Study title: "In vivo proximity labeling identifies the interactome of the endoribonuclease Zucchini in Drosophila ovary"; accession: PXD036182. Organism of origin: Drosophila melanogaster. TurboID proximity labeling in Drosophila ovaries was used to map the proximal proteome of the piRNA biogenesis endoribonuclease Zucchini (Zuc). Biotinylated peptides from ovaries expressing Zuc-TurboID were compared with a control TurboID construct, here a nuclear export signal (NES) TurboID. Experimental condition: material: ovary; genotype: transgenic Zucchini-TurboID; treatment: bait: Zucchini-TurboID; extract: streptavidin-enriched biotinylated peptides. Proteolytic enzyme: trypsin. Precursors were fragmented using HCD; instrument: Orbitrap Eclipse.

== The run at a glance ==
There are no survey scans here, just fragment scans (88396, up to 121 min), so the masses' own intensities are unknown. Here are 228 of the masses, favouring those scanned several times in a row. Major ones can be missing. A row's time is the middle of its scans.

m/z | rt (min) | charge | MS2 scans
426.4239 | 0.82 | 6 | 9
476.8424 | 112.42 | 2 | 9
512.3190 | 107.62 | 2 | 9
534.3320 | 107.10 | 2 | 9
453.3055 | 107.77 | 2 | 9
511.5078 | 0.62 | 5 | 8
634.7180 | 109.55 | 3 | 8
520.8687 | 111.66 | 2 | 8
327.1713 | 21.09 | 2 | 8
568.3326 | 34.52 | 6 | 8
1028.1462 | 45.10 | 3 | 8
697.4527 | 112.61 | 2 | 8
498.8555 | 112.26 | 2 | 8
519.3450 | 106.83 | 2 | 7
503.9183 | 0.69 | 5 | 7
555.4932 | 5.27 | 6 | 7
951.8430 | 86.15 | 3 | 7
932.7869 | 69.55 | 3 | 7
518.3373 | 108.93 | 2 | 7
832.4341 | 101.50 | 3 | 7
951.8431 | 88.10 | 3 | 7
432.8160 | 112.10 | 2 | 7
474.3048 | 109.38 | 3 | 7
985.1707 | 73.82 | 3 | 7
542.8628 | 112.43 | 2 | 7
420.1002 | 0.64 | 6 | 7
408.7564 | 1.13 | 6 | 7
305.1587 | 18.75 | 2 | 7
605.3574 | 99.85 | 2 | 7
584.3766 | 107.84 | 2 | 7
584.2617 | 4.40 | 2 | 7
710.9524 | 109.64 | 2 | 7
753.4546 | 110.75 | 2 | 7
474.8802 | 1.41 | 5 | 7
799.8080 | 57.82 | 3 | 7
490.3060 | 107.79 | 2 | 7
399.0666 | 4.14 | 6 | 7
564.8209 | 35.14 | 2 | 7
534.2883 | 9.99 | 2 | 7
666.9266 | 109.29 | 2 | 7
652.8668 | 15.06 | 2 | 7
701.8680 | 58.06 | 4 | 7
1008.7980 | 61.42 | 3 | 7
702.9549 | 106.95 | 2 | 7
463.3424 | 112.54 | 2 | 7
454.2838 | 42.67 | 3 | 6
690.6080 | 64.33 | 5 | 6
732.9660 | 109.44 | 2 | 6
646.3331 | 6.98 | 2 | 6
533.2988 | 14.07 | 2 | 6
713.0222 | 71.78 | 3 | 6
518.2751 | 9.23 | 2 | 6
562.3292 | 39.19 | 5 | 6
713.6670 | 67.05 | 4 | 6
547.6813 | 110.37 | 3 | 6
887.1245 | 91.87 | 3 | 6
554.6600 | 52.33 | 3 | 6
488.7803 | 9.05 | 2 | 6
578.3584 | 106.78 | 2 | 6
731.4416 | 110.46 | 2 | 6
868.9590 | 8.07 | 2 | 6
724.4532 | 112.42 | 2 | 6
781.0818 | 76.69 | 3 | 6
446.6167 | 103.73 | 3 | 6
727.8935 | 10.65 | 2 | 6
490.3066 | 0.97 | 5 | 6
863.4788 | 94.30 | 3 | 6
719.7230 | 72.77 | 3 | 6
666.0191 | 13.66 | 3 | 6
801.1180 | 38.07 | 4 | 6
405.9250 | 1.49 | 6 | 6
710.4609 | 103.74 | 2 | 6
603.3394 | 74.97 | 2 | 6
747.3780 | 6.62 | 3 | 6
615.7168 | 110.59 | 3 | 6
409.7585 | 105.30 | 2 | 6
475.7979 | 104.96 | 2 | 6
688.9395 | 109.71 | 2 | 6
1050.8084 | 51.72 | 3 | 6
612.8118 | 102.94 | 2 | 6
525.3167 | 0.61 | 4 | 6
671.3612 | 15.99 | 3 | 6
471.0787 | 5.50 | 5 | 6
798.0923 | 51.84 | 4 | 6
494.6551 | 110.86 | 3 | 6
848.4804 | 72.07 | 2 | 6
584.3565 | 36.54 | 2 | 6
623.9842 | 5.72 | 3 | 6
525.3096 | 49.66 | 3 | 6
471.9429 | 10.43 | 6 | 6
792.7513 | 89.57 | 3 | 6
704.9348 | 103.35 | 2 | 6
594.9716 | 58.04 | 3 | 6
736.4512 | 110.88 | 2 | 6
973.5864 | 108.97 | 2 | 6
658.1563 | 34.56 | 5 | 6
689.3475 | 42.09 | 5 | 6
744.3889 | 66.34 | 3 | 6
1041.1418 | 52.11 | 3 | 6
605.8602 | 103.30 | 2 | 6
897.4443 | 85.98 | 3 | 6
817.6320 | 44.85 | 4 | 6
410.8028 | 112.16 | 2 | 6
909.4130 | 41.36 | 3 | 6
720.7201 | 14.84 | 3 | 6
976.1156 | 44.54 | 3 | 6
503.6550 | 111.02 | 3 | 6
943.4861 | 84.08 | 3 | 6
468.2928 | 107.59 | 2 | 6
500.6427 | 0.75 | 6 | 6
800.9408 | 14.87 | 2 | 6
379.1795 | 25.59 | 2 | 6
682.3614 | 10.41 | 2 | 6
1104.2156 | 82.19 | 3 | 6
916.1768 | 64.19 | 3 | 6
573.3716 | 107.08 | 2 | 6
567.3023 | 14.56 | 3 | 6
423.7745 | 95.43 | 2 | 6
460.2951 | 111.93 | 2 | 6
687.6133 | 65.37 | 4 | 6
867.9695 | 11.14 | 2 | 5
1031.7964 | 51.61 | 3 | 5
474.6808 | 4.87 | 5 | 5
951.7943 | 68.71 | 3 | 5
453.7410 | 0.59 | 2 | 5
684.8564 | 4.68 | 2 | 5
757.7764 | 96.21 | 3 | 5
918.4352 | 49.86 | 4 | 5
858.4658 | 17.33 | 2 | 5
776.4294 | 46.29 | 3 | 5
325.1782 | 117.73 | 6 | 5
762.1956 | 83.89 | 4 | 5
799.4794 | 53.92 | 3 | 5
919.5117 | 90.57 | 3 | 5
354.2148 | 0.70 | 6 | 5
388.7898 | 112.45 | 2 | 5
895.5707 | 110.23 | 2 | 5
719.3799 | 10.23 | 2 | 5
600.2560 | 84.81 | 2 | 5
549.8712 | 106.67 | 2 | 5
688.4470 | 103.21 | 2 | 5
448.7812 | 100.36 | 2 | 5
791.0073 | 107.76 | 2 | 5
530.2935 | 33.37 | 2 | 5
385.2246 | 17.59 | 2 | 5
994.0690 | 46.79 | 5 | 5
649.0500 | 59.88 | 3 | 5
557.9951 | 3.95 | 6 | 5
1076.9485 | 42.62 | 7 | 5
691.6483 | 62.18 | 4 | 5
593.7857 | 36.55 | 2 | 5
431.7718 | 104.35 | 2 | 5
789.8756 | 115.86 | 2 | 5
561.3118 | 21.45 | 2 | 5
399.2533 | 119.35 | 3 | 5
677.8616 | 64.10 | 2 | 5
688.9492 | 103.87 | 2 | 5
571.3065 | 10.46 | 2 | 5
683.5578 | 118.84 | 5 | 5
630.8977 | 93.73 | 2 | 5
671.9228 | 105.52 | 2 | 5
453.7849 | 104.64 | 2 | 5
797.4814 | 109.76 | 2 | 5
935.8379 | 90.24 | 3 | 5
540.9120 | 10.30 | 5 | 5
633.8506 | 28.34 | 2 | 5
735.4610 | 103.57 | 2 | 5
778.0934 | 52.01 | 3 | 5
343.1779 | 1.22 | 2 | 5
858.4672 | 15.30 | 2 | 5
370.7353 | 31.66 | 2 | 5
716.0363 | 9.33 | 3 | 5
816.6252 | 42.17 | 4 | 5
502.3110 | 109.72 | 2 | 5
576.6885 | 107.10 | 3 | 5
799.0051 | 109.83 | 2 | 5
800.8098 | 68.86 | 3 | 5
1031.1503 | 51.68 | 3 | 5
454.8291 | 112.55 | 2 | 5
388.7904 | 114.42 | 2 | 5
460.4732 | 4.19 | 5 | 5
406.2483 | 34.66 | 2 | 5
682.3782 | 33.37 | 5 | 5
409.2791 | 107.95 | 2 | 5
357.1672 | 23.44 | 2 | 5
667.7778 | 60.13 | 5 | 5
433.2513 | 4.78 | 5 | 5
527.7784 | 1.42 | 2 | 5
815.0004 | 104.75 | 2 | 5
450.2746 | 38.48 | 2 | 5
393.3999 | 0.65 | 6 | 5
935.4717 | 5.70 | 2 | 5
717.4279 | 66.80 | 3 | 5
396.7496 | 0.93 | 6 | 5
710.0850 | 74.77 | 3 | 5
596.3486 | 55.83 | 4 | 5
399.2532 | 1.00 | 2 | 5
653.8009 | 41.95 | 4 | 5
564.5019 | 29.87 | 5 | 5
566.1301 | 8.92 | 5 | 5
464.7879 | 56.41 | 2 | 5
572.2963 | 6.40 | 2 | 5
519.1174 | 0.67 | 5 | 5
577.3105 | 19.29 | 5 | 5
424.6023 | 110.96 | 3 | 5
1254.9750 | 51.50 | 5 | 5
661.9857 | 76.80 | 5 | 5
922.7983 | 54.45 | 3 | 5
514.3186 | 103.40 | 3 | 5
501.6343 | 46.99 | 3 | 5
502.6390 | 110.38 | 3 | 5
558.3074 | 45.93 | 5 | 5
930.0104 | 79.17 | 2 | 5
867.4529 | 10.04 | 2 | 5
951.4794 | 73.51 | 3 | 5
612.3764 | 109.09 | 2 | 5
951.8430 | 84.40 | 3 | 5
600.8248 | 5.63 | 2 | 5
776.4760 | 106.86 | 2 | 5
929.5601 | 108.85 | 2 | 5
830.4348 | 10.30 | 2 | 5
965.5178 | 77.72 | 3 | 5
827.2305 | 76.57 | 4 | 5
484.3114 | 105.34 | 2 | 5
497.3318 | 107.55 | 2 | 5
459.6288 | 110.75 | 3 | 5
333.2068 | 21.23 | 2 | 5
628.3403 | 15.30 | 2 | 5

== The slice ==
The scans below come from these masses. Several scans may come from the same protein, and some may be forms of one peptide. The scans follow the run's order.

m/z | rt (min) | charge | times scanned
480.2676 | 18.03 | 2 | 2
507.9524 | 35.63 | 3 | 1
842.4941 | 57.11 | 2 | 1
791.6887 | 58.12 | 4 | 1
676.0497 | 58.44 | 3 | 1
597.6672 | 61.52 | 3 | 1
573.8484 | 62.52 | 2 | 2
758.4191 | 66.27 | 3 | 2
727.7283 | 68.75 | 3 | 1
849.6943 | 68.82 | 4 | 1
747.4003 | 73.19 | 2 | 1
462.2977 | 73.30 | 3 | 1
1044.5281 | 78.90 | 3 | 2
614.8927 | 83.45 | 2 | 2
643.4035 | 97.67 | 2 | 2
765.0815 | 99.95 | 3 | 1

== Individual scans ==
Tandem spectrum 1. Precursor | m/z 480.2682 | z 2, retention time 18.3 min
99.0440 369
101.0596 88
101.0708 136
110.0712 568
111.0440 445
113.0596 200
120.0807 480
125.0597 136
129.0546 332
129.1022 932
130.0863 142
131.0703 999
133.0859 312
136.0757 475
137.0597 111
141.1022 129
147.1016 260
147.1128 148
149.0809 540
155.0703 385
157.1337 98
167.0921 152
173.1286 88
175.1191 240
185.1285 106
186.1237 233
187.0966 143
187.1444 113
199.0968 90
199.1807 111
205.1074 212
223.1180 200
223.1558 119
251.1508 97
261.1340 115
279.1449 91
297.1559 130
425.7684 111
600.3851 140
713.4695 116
Peptide: IAIQLNC(+57.02)K (very likely, 85%)
Ion assignments: imm(Q) (101.0708) | y1-H2O (129.1022) | y1-NH3 (130.0863) | y1 (147.1128) | a2 (157.1337) | b2 (185.1285)

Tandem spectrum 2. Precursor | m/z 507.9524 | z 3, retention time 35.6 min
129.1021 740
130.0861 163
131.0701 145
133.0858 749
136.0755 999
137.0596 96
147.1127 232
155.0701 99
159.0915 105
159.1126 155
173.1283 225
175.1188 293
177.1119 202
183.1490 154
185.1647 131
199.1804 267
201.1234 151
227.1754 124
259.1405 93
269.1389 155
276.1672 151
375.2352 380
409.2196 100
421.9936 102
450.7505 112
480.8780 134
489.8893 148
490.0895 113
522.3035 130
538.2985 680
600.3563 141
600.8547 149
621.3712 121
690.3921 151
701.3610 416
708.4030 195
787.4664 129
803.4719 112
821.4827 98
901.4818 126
Peptide: LASHLVSLYYVTR (near certain, 99%)
Ion assignments: imm(Y) (136.0755) | int SL-CO (173.1283) | y1 (175.1188) | int SL (201.1234) | y2-NH3 (259.1405) | y2 (276.1672) | y3 (375.2352) | b4 (409.2196) | b5 (522.3035) | y4 (538.2985) | b6 (621.3712) | b7-H2O (690.3921) | y5 (701.3610) | b7 (708.4030) | b8-H2O (803.4719) | b8 (821.4827) | y7 (901.4818)

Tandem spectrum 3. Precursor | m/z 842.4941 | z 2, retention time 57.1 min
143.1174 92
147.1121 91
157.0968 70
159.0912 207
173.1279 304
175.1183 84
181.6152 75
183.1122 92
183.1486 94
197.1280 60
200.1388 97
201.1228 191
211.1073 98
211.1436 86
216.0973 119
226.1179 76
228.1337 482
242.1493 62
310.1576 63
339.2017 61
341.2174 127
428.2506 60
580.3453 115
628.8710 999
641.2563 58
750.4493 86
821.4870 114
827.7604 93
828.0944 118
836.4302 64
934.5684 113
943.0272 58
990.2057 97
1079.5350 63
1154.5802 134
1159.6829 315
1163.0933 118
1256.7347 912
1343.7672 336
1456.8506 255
Peptide: VQLSPPQLAYIVVTR (near certain, 99%)
Ion assignments: int LS-CO (173.1279) | y1 (175.1183) | int LS-H2O (183.1122) | a2 (200.1388) | int LS (201.1228) | b2-NH3 (211.1073) | int PQ (226.1179) | b2 (228.1337) | int QL (242.1493) | int PQL (339.2017) | b3 (341.2174) | b4 (428.2506) | y10^2+ (580.3453) | y11^2+ (628.8710) | y6 (750.4493) | y7 (821.4870) | y8 (934.5684) | y10 (1159.6829) | y11 (1256.7347) | y12 (1343.7672) | y13 (1456.8506)

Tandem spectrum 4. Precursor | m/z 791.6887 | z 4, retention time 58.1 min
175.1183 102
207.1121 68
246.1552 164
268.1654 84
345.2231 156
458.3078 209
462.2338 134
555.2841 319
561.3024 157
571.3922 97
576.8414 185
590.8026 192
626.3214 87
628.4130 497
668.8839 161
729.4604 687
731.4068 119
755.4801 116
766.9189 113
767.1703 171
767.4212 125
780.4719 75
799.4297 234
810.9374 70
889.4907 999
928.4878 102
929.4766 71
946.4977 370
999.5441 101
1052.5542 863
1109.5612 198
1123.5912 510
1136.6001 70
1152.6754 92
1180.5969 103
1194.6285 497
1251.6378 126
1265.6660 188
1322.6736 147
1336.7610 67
Peptide: VPAVC(+57.02)QYAKKLATLVGTNLHSIPQNALEK (toss-up, 60%)
Ion assignments: b3 (268.1654) | y28^4+ (766.9189) | y28^4+ isotope (767.1703) | y28^4+ 2nd isotope (767.4212) | y7 (799.4297) | y15^2+ (810.9374) | y9 (999.5441) | y10 (1136.6001)
Likely also present: YGIQVGLTNYAAAYC(+57.02)TGLLVAR [z=3] - y1 (175.1183) | y2 (246.1552) | y3 (345.2231) | y4 (458.3078) | b4 (462.2338) | b5 (561.3024) | y5 (571.3922) | y6 (628.4130) | y7 (729.4604) | b7 (731.4068) | y8 (889.4907) | b9 (946.4977) | y9 (1052.5542) | b10 (1109.5612) | y10 (1123.5912) | b11 (1180.5969) | y11 (1194.6285) | b12 (1251.6378) | y12 (1265.6660) | b13 (1322.6736)

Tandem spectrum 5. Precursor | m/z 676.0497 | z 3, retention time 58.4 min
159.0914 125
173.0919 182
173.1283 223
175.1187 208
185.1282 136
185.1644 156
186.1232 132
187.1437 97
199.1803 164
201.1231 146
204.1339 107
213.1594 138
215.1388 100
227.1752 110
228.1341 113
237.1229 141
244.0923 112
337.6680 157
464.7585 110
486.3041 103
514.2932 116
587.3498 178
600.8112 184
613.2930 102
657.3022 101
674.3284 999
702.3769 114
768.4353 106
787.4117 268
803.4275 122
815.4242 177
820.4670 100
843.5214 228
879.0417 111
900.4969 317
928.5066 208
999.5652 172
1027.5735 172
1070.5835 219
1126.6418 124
Peptide: ALKTNASELVVLIPELC(+57.02)R (very likely, 90%)
Ion assignments: y1 (175.1187) | b2 (185.1282) | int LV-CO (185.1644) | int LI-CO (199.1803) | int LV (213.1594) | int LI (227.1752) | y5^2+ (337.6680) | b9^2+ (464.7585) | b10^2+ (514.2932) | y5-NH3 (657.3022) | y5 (674.3284) | y6 (787.4117) | b8 (815.4242) | y7 (900.4969) | b9 (928.5066) | y8 (999.5652) | b10 (1027.5735) | b11 (1126.6418)

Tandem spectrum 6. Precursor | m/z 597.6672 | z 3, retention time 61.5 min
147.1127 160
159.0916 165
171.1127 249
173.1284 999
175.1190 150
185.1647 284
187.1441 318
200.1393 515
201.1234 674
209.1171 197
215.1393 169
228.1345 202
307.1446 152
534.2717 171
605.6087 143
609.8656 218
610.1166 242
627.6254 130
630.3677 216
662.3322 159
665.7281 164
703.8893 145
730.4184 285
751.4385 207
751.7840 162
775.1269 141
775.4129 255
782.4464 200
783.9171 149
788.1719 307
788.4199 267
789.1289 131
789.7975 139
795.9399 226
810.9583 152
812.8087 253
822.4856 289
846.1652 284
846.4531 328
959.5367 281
Peptide: SLMSIATKIAIQLNC(+57.02)K (near certain, 99%)
Ion assignments: y1 (147.1127) | a2 (173.1284) | b2 (201.1234) | y2 (307.1446) | y4 (534.2717) | y11^2+ (630.3677) | y5 (662.3322) | y13^2+ (730.4184) | y6 (775.4129) | y14^2+ (795.9399) | y7 (846.4531) | y8 (959.5367)

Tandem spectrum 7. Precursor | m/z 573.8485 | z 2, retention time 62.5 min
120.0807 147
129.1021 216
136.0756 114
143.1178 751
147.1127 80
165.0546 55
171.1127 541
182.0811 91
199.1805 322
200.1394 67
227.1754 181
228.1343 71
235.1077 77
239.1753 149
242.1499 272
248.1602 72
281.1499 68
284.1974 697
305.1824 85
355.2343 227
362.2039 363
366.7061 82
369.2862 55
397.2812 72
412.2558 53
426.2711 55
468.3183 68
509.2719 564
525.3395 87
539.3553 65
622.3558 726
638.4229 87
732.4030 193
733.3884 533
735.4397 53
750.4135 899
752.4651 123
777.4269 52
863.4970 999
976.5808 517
Peptide: GILLQLFGGTK (near certain, 99%)
Ion assignments: imm(F) (120.0807) | y1-H2O (129.1021) | a2 (143.1178) | y1 (147.1127) | b2 (171.1127) | int IL-CO (199.1805) | int IL (227.1754) | int LQ (242.1499) | y2 (248.1602) | b3 (284.1974) | y3 (305.1824) | int LLQ (355.2343) | y4 (362.2039) | y7-H2O^2+ (366.7061) | a4 (369.2862) | b4 (397.2812) | int ILLQ (468.3183) | y5 (509.2719) | b5 (525.3395) | y6 (622.3558) | b6 (638.4229) | y7-H2O (732.4030) | y7-NH3 (733.3884) | y7 (750.4135) | y8 (863.4970) | y9 (976.5808)

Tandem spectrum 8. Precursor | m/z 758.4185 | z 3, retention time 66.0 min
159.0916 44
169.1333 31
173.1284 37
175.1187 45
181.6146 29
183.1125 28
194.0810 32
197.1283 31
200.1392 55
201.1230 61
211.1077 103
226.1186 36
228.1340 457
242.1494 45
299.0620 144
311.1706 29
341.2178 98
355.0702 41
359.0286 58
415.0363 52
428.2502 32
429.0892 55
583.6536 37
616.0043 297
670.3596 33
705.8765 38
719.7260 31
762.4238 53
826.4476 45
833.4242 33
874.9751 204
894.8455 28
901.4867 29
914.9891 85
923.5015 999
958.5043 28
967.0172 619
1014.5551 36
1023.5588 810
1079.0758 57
Compared with scan 3, this peptide measures about 589.26 Da heavier. The peaks in common include scan 3's b2, b3, b4 and y1. Shifted by that mass, divided by the ion's charge: that scan's y10^2+ to 874.9751 (y15^2+ here), y11^2+ to 923.5015 (y16^2+ here).
Peptide: VQLSPPQLAYIVVTRSMNTR (very likely, 90%)
Ion assignments: int LS-CO (173.1284) | y1 (175.1187) | int LS-H2O (183.1125) | a2 (200.1392) | int LS (201.1230) | b2-NH3 (211.1077) | int PQ (226.1186) | b2 (228.1340) | int QL (242.1494) | b3 (341.2178) | b4 (428.2502) | y11^2+ (670.3596) | y12^2+ (705.8765) | y13^2+ (762.4238) | y14^2+ (826.4476) | y15^2+ (874.9751) | y16-NH3^2+ (914.9891) | y16^2+ (923.5015) | y17-NH3^2+ (958.5043) | y17^2+ (967.0172) | y18-H2O^2+ (1014.5551) | y18^2+ (1023.5588) | y19-NH3^2+ (1079.0758)

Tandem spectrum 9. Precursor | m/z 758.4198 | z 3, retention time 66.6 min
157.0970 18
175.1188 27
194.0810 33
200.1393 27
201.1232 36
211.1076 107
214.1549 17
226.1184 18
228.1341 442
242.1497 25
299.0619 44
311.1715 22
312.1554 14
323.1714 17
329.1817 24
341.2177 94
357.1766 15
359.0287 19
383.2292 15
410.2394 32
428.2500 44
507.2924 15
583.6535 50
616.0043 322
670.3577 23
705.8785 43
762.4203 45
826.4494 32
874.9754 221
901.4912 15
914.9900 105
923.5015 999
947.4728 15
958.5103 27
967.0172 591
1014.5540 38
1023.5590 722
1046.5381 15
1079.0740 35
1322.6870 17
The same precursor as scan 8. Shared peaks include scan 8's y11^2+, y12^2+, y13^2+, y14^2+, y15^2+, y16^2+, y17^2+ and y18^2+.
Peptide: VQLSPPQLAYIVVTRSMNTR (very likely, 90%)
Ion assignments: y1 (175.1188) | a2 (200.1393) | int LS (201.1232) | b2-NH3 (211.1076) | int QL-CO (214.1549) | int PQ (226.1184) | b2 (228.1341) | int QL (242.1497) | int QLS-H2O (311.1715) | int PPQ (323.1714) | int QLS (329.1817) | b3 (341.2177) | b4-H2O (410.2394) | b4 (428.2500) | b5-H2O (507.2924) | y11^2+ (670.3577) | y12^2+ (705.8785) | y13^2+ (762.4203) | y14^2+ (826.4494) | y15^2+ (874.9754) | y16-NH3^2+ (914.9900) | y16^2+ (923.5015) | y8-NH3 (947.4728) | y17-NH3^2+ (958.5103) | y17^2+ (967.0172) | y18-H2O^2+ (1014.5540) | y18^2+ (1023.5590) | y9-NH3 (1046.5381) | y19-NH3^2+ (1079.0740) | y11-NH3 (1322.6870)

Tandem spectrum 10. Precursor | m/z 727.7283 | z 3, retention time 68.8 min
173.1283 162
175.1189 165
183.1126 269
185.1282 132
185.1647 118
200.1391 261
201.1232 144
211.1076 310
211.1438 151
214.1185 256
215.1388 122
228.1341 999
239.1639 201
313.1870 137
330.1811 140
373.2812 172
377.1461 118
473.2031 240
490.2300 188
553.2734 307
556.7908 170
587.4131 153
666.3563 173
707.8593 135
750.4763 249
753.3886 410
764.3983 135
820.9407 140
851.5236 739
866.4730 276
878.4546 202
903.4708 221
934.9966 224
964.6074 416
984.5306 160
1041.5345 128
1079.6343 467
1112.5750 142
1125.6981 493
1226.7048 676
Peptide: VNVLDLIVLTDYNNRTYR (very likely, 90%)
Ion assignments: y1 (175.1189) | b2 (214.1185) | b3 (313.1870) | y11^2+ (707.8593) | y12^2+ (764.3983) | y13^2+ (820.9407) | y14^2+ (878.4546) | y15^2+ (934.9966) | y16^2+ (984.5306)

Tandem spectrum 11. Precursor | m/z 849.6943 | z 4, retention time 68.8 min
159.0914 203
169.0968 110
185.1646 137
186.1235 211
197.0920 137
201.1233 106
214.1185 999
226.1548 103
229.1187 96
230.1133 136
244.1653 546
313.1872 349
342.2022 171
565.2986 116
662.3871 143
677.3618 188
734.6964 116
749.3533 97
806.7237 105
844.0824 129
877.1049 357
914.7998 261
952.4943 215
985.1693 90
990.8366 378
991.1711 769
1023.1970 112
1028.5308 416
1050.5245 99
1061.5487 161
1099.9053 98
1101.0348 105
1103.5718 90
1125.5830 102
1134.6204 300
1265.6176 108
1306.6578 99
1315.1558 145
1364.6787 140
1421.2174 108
Against scan 10, the neutral mass is about 1214.59 Da heavier. Shared peaks include that scan's b2 and b3. Shifted by that mass, divided by the ion's charge: scan 10's y11^2+ to 1315.1558 (y22^2+ here).
Peptide: VNVLDLIVLTDYNNRTYRINDVDFGQTPK (very likely, 90%)
Ion assignments: a2 (186.1235) | b2-NH3 (197.0920) | int LD-CO (201.1233) | b2 (214.1185) | y2-H2O (226.1548) | int LD (229.1187) | int QT (230.1133) | y2 (244.1653) | b3 (313.1872) | int LDL (342.2022) | y6 (677.3618) | y21^3+ (844.0824) | y22^3+ (877.1049) | y23^3+ (914.7998) | y24^3+ (952.4943) | y25^3+ (990.8366) | y25^3+ isotope (991.1711) | y26^3+ (1028.5308) | y27^3+ (1061.5487) | y18^2+ (1101.0348) | y21^2+ (1265.6176) | y22^2+ (1315.1558)

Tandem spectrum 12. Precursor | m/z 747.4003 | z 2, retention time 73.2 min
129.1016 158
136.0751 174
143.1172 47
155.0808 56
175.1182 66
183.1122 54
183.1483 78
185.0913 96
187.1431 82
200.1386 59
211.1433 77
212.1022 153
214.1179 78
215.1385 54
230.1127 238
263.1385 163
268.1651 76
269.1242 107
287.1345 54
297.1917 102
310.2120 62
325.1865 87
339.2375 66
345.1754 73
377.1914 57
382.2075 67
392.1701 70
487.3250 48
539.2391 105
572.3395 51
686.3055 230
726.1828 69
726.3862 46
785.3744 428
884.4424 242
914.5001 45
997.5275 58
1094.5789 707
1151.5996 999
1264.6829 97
Peptide: GATIGPLVVFFGC(+57.02)R (near certain, 99%)
Ion assignments: int GP (155.0808) | y1 (175.1182) | int PL-CO (183.1483) | int TI-CO (187.1431) | int PL (211.1433) | b3-H2O (212.1022) | int TI (215.1385) | b3 (230.1127) | int IGP (268.1651) | int PLV (310.2120) | b4-H2O (325.1865) | b5-H2O (382.2075) | y3 (392.1701) | y4 (539.2391) | y5 (686.3055) | y6 (785.3744) | y7 (884.4424) | y8 (997.5275) | y9 (1094.5789) | y10 (1151.5996) | y11 (1264.6829)

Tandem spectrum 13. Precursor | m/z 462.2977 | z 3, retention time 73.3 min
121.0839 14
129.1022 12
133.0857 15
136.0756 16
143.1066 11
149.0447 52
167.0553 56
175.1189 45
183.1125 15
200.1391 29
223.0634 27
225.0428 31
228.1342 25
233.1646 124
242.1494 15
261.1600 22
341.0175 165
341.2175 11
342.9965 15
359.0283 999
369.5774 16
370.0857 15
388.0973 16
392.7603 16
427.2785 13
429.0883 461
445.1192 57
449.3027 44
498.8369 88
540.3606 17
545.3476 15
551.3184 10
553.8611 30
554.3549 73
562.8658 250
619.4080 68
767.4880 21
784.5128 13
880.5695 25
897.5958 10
Peptide: FLQVLNLILRR (near certain, 99%)
Ion assignments: y1 (175.1189) | a2 (233.1646) | b2 (261.1600) | int LQV (341.2175) | y6^2+ (392.7603) | y3-NH3 (427.2785) | y7^2+ (449.3027) | y8^2+ (498.8369) | y4-NH3 (540.3606) | y9-NH3^2+ (554.3549) | y9^2+ (562.8658) | y10^2+ (619.4080) | y6-NH3 (767.4880) | y6 (784.5128) | y7-NH3 (880.5695) | y7 (897.5958)

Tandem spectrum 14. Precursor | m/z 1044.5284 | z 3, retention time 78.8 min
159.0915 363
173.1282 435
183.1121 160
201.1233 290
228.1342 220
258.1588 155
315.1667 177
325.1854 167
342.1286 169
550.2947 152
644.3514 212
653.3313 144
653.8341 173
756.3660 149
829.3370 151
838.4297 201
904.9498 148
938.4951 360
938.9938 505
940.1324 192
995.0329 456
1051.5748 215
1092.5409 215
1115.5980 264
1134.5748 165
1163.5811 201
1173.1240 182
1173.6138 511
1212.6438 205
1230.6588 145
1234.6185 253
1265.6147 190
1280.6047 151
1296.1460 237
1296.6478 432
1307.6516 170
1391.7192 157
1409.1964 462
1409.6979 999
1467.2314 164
Peptide: SLNPEDMDQLISISGMVIRSSNVIPEMR (very likely, 90%)
Ion assignments: a2 (173.1282) | b2-H2O (183.1121) | b2 (201.1233) | b3 (315.1667) | int LNP (325.1854) | int PED (342.1286) | y15^2+ (838.4297) | y17^2+ (938.4951) | y17^2+ isotope (938.9938) | y18^2+ (995.0329) | y19^2+ (1051.5748) | y20^2+ (1115.5980) | y21^2+ (1173.1240) | y23^2+ (1296.1460) | y23^2+ isotope (1296.6478) | y25^2+ (1409.1964) | y25^2+ isotope (1409.6979)

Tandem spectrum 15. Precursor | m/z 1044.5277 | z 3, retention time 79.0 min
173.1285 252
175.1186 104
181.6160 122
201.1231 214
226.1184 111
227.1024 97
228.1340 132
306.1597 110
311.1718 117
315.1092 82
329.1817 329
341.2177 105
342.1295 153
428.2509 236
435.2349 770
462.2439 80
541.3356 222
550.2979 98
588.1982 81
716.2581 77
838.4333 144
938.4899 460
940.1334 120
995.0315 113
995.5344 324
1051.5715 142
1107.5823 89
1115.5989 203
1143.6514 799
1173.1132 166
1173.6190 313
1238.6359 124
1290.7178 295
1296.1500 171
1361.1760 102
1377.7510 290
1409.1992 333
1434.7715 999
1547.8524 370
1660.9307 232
The same precursor as scan 14 and at about the same time. Recurring here: that scan's y15^2+, y17^2+, y18^2+, y19^2+, y20^2+, y21^2+, y23^2+ and y25^2+.
Peptide: SLNPEDMDQLISISGMVIRSSNVIPEMR (very likely, 90%)
Ion assignments: a2 (173.1285) | y1 (175.1186) | b2 (201.1231) | y2 (306.1597) | int PED (342.1295) | int PEDMD (588.1982) | int PEDMDQ (716.2581) | y15^2+ (838.4333) | y17^2+ (938.4899) | y18^2+ (995.0315) | y19^2+ (1051.5715) | y20^2+ (1115.5989) | y21^2+ (1173.1132) | y21^2+ isotope (1173.6190) | y22^2+ (1238.6359) | y23^2+ (1296.1500) | y25^2+ (1409.1992)

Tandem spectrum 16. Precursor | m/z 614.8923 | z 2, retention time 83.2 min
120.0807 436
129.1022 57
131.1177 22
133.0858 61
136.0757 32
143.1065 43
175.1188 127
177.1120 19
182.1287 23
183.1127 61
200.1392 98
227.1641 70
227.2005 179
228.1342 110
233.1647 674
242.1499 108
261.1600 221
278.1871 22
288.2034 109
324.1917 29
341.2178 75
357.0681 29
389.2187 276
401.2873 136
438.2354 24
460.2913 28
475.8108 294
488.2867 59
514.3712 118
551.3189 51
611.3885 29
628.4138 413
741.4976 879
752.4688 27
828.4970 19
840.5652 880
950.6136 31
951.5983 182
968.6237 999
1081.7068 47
Relative to scan 13, the neutral mass is about 156.10 Da lighter. The peaks in common include that scan's b2 and y1. Moved by the same mass: that scan's y6 to 628.4138 (y5 here), y7 to 741.4976 (y6 here).
Peptide: FLQVLNLILR (near certain, 99%)
Ion assignments: imm(F) (120.0807) | y1 (175.1188) | int QV-CO (200.1392) | int QV (228.1342) | a2 (233.1647) | int LQ (242.1499) | b2 (261.1600) | y2 (288.2034) | int LQV (341.2178) | b3 (389.2187) | y3 (401.2873) | a4 (460.2913) | b4 (488.2867) | y4 (514.3712) | y5-NH3 (611.3885) | y5 (628.4138) | y6 (741.4976) | b7 (828.4970) | y7 (840.5652) | y8-NH3 (951.5983) | y8 (968.6237) | y9 (1081.7068)

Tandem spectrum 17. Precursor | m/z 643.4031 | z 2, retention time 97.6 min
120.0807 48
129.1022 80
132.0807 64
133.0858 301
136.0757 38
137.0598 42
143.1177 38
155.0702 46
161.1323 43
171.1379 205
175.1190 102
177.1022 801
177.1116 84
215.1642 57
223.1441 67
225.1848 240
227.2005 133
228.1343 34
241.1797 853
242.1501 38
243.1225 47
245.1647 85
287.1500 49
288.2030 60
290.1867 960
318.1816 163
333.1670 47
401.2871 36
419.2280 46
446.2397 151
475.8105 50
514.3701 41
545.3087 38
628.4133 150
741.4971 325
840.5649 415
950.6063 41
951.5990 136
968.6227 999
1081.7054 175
Relative to scan 16, this peptide measures about 57.02 Da heavier. Shared peaks include scan 16's y2, y3, y4, y5, y6, y7, y8 and y9. Moved by the same mass: scan 16's b2 to 318.1816, b3 to 446.2397, b4 to 545.3087.
Peptide: (+57.02)-FLQVLNLILR (likely, 80%)
Ion assignments: imm(F) (120.0807) | y1 (175.1190) | a1 (177.1022) | int QV (228.1343) | int LQ (242.1501) | y2 (288.2030) | a2 (290.1867) | b2 (318.1816) | y3 (401.2871) | b3 (446.2397) | y4 (514.3701) | b4 (545.3087) | y5 (628.4133) | y6 (741.4971) | y7 (840.5649) | y8-NH3 (951.5990) | y8 (968.6227) | y9 (1081.7054)

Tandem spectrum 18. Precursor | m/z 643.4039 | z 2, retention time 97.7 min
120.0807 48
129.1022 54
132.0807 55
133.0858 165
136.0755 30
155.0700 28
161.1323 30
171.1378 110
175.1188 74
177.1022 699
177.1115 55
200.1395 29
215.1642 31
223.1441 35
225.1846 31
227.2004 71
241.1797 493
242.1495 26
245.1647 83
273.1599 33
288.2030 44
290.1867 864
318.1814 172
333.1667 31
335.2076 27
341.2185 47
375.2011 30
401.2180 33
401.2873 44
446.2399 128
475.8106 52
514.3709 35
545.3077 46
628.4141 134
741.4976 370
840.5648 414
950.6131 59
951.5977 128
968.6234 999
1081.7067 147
Compared with scan 16, this peptide measures about 57.02 Da heavier. Shared peaks include that scan's y2, y3, y4, y5, y6, y7, y8 and y9. Moved by the same mass: scan 16's b2 to 318.1814, b3 to 446.2399, b4 to 545.3077.
Peptide: (+57.02)-FLQVLNLILR (likely, 80%)
Ion assignments: imm(F) (120.0807) | y1 (175.1188) | a1 (177.1022) | int LQ (242.1495) | y2 (288.2030) | a2 (290.1867) | b2 (318.1814) | int LQV (341.2185) | y3 (401.2873) | b3 (446.2399) | y4 (514.3709) | b4 (545.3077) | y5 (628.4141) | y6 (741.4976) | y7 (840.5648) | y8-NH3 (951.5977) | y8 (968.6234) | y9 (1081.7067)

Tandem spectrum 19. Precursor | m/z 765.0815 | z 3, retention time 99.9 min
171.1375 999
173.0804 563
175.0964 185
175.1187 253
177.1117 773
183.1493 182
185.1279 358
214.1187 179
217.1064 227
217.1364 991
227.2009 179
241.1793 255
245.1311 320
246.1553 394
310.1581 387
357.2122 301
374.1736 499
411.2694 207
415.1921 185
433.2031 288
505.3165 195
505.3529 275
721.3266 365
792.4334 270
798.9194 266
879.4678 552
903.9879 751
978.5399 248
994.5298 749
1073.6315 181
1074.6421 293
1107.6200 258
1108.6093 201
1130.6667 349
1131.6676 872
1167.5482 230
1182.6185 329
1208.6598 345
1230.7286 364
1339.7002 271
Peptide: MIELPLSGLMTIGFDIAKSTR (near certain, 99%)
Ion assignments: y1 (175.1187) | a2 (217.1364) | b2 (245.1311) | b3 (374.1736) | y15^2+ (798.9194) | y17^2+ (903.9879) | y9 (994.5298) | y10 (1107.6200) | y11 (1208.6598) | y12 (1339.7002)

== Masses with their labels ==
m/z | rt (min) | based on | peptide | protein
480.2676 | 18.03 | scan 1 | IAIQLNC(+57.02)K | piwi
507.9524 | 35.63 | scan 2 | LASHLVSLYYVTR | dpa
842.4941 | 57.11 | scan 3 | VQLSPPQLAYIVVTR | piwi
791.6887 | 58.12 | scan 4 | VPAVC(+57.02)QYAKKLATLVGTNLHSIPQNALEK (uncertain) | piwi, if the peptide is right
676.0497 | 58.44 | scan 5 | ALKTNASELVVLIPELC(+57.02)R | piwi
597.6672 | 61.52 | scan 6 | SLMSIATKIAIQLNC(+57.02)K | piwi
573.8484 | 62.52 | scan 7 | GILLQLFGGTK | dpa
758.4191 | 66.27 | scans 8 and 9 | VQLSPPQLAYIVVTRSMNTR | piwi
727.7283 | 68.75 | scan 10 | VNVLDLIVLTDYNNRTYR | piwi
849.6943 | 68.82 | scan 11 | VNVLDLIVLTDYNNRTYRINDVDFGQTPK | piwi
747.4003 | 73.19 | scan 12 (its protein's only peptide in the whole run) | GATIGPLVVFFGC(+57.02)R | NADPH-dependent diflavin oxidoreductase 1 (D0IQG3) (rests on one peptide)
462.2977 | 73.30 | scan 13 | FLQVLNLILRR | piwi
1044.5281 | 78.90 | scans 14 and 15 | SLNPEDMDQLISISGMVIRSSNVIPEMR | dpa
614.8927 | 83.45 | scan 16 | FLQVLNLILR | piwi
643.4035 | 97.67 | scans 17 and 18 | (+57.02)-FLQVLNLILR (uncertain) | piwi, if the peptide is right
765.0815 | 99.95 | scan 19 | MIELPLSGLMTIGFDIAKSTR | piwi

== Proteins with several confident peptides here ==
- Scans 1, 3, 5, 6, 8, 9, 10, 11, 13, 16 and 19: 10 peptides of Protein piwi (piwi, Q9VKM1). These scans cover residues 193-203, 284-312, 352-369, 578-593, 600-620 and 714-733 of its 843 residues. Scans 4, 17 and 18 may belong here too.
- Scans 2, 7, 14 and 15: 3 peptides of DNA replication licensing factor MCM4 (dpa, Q26454). These scans cover residues 276-303, 481-491 and 664-676 of its 866 residues.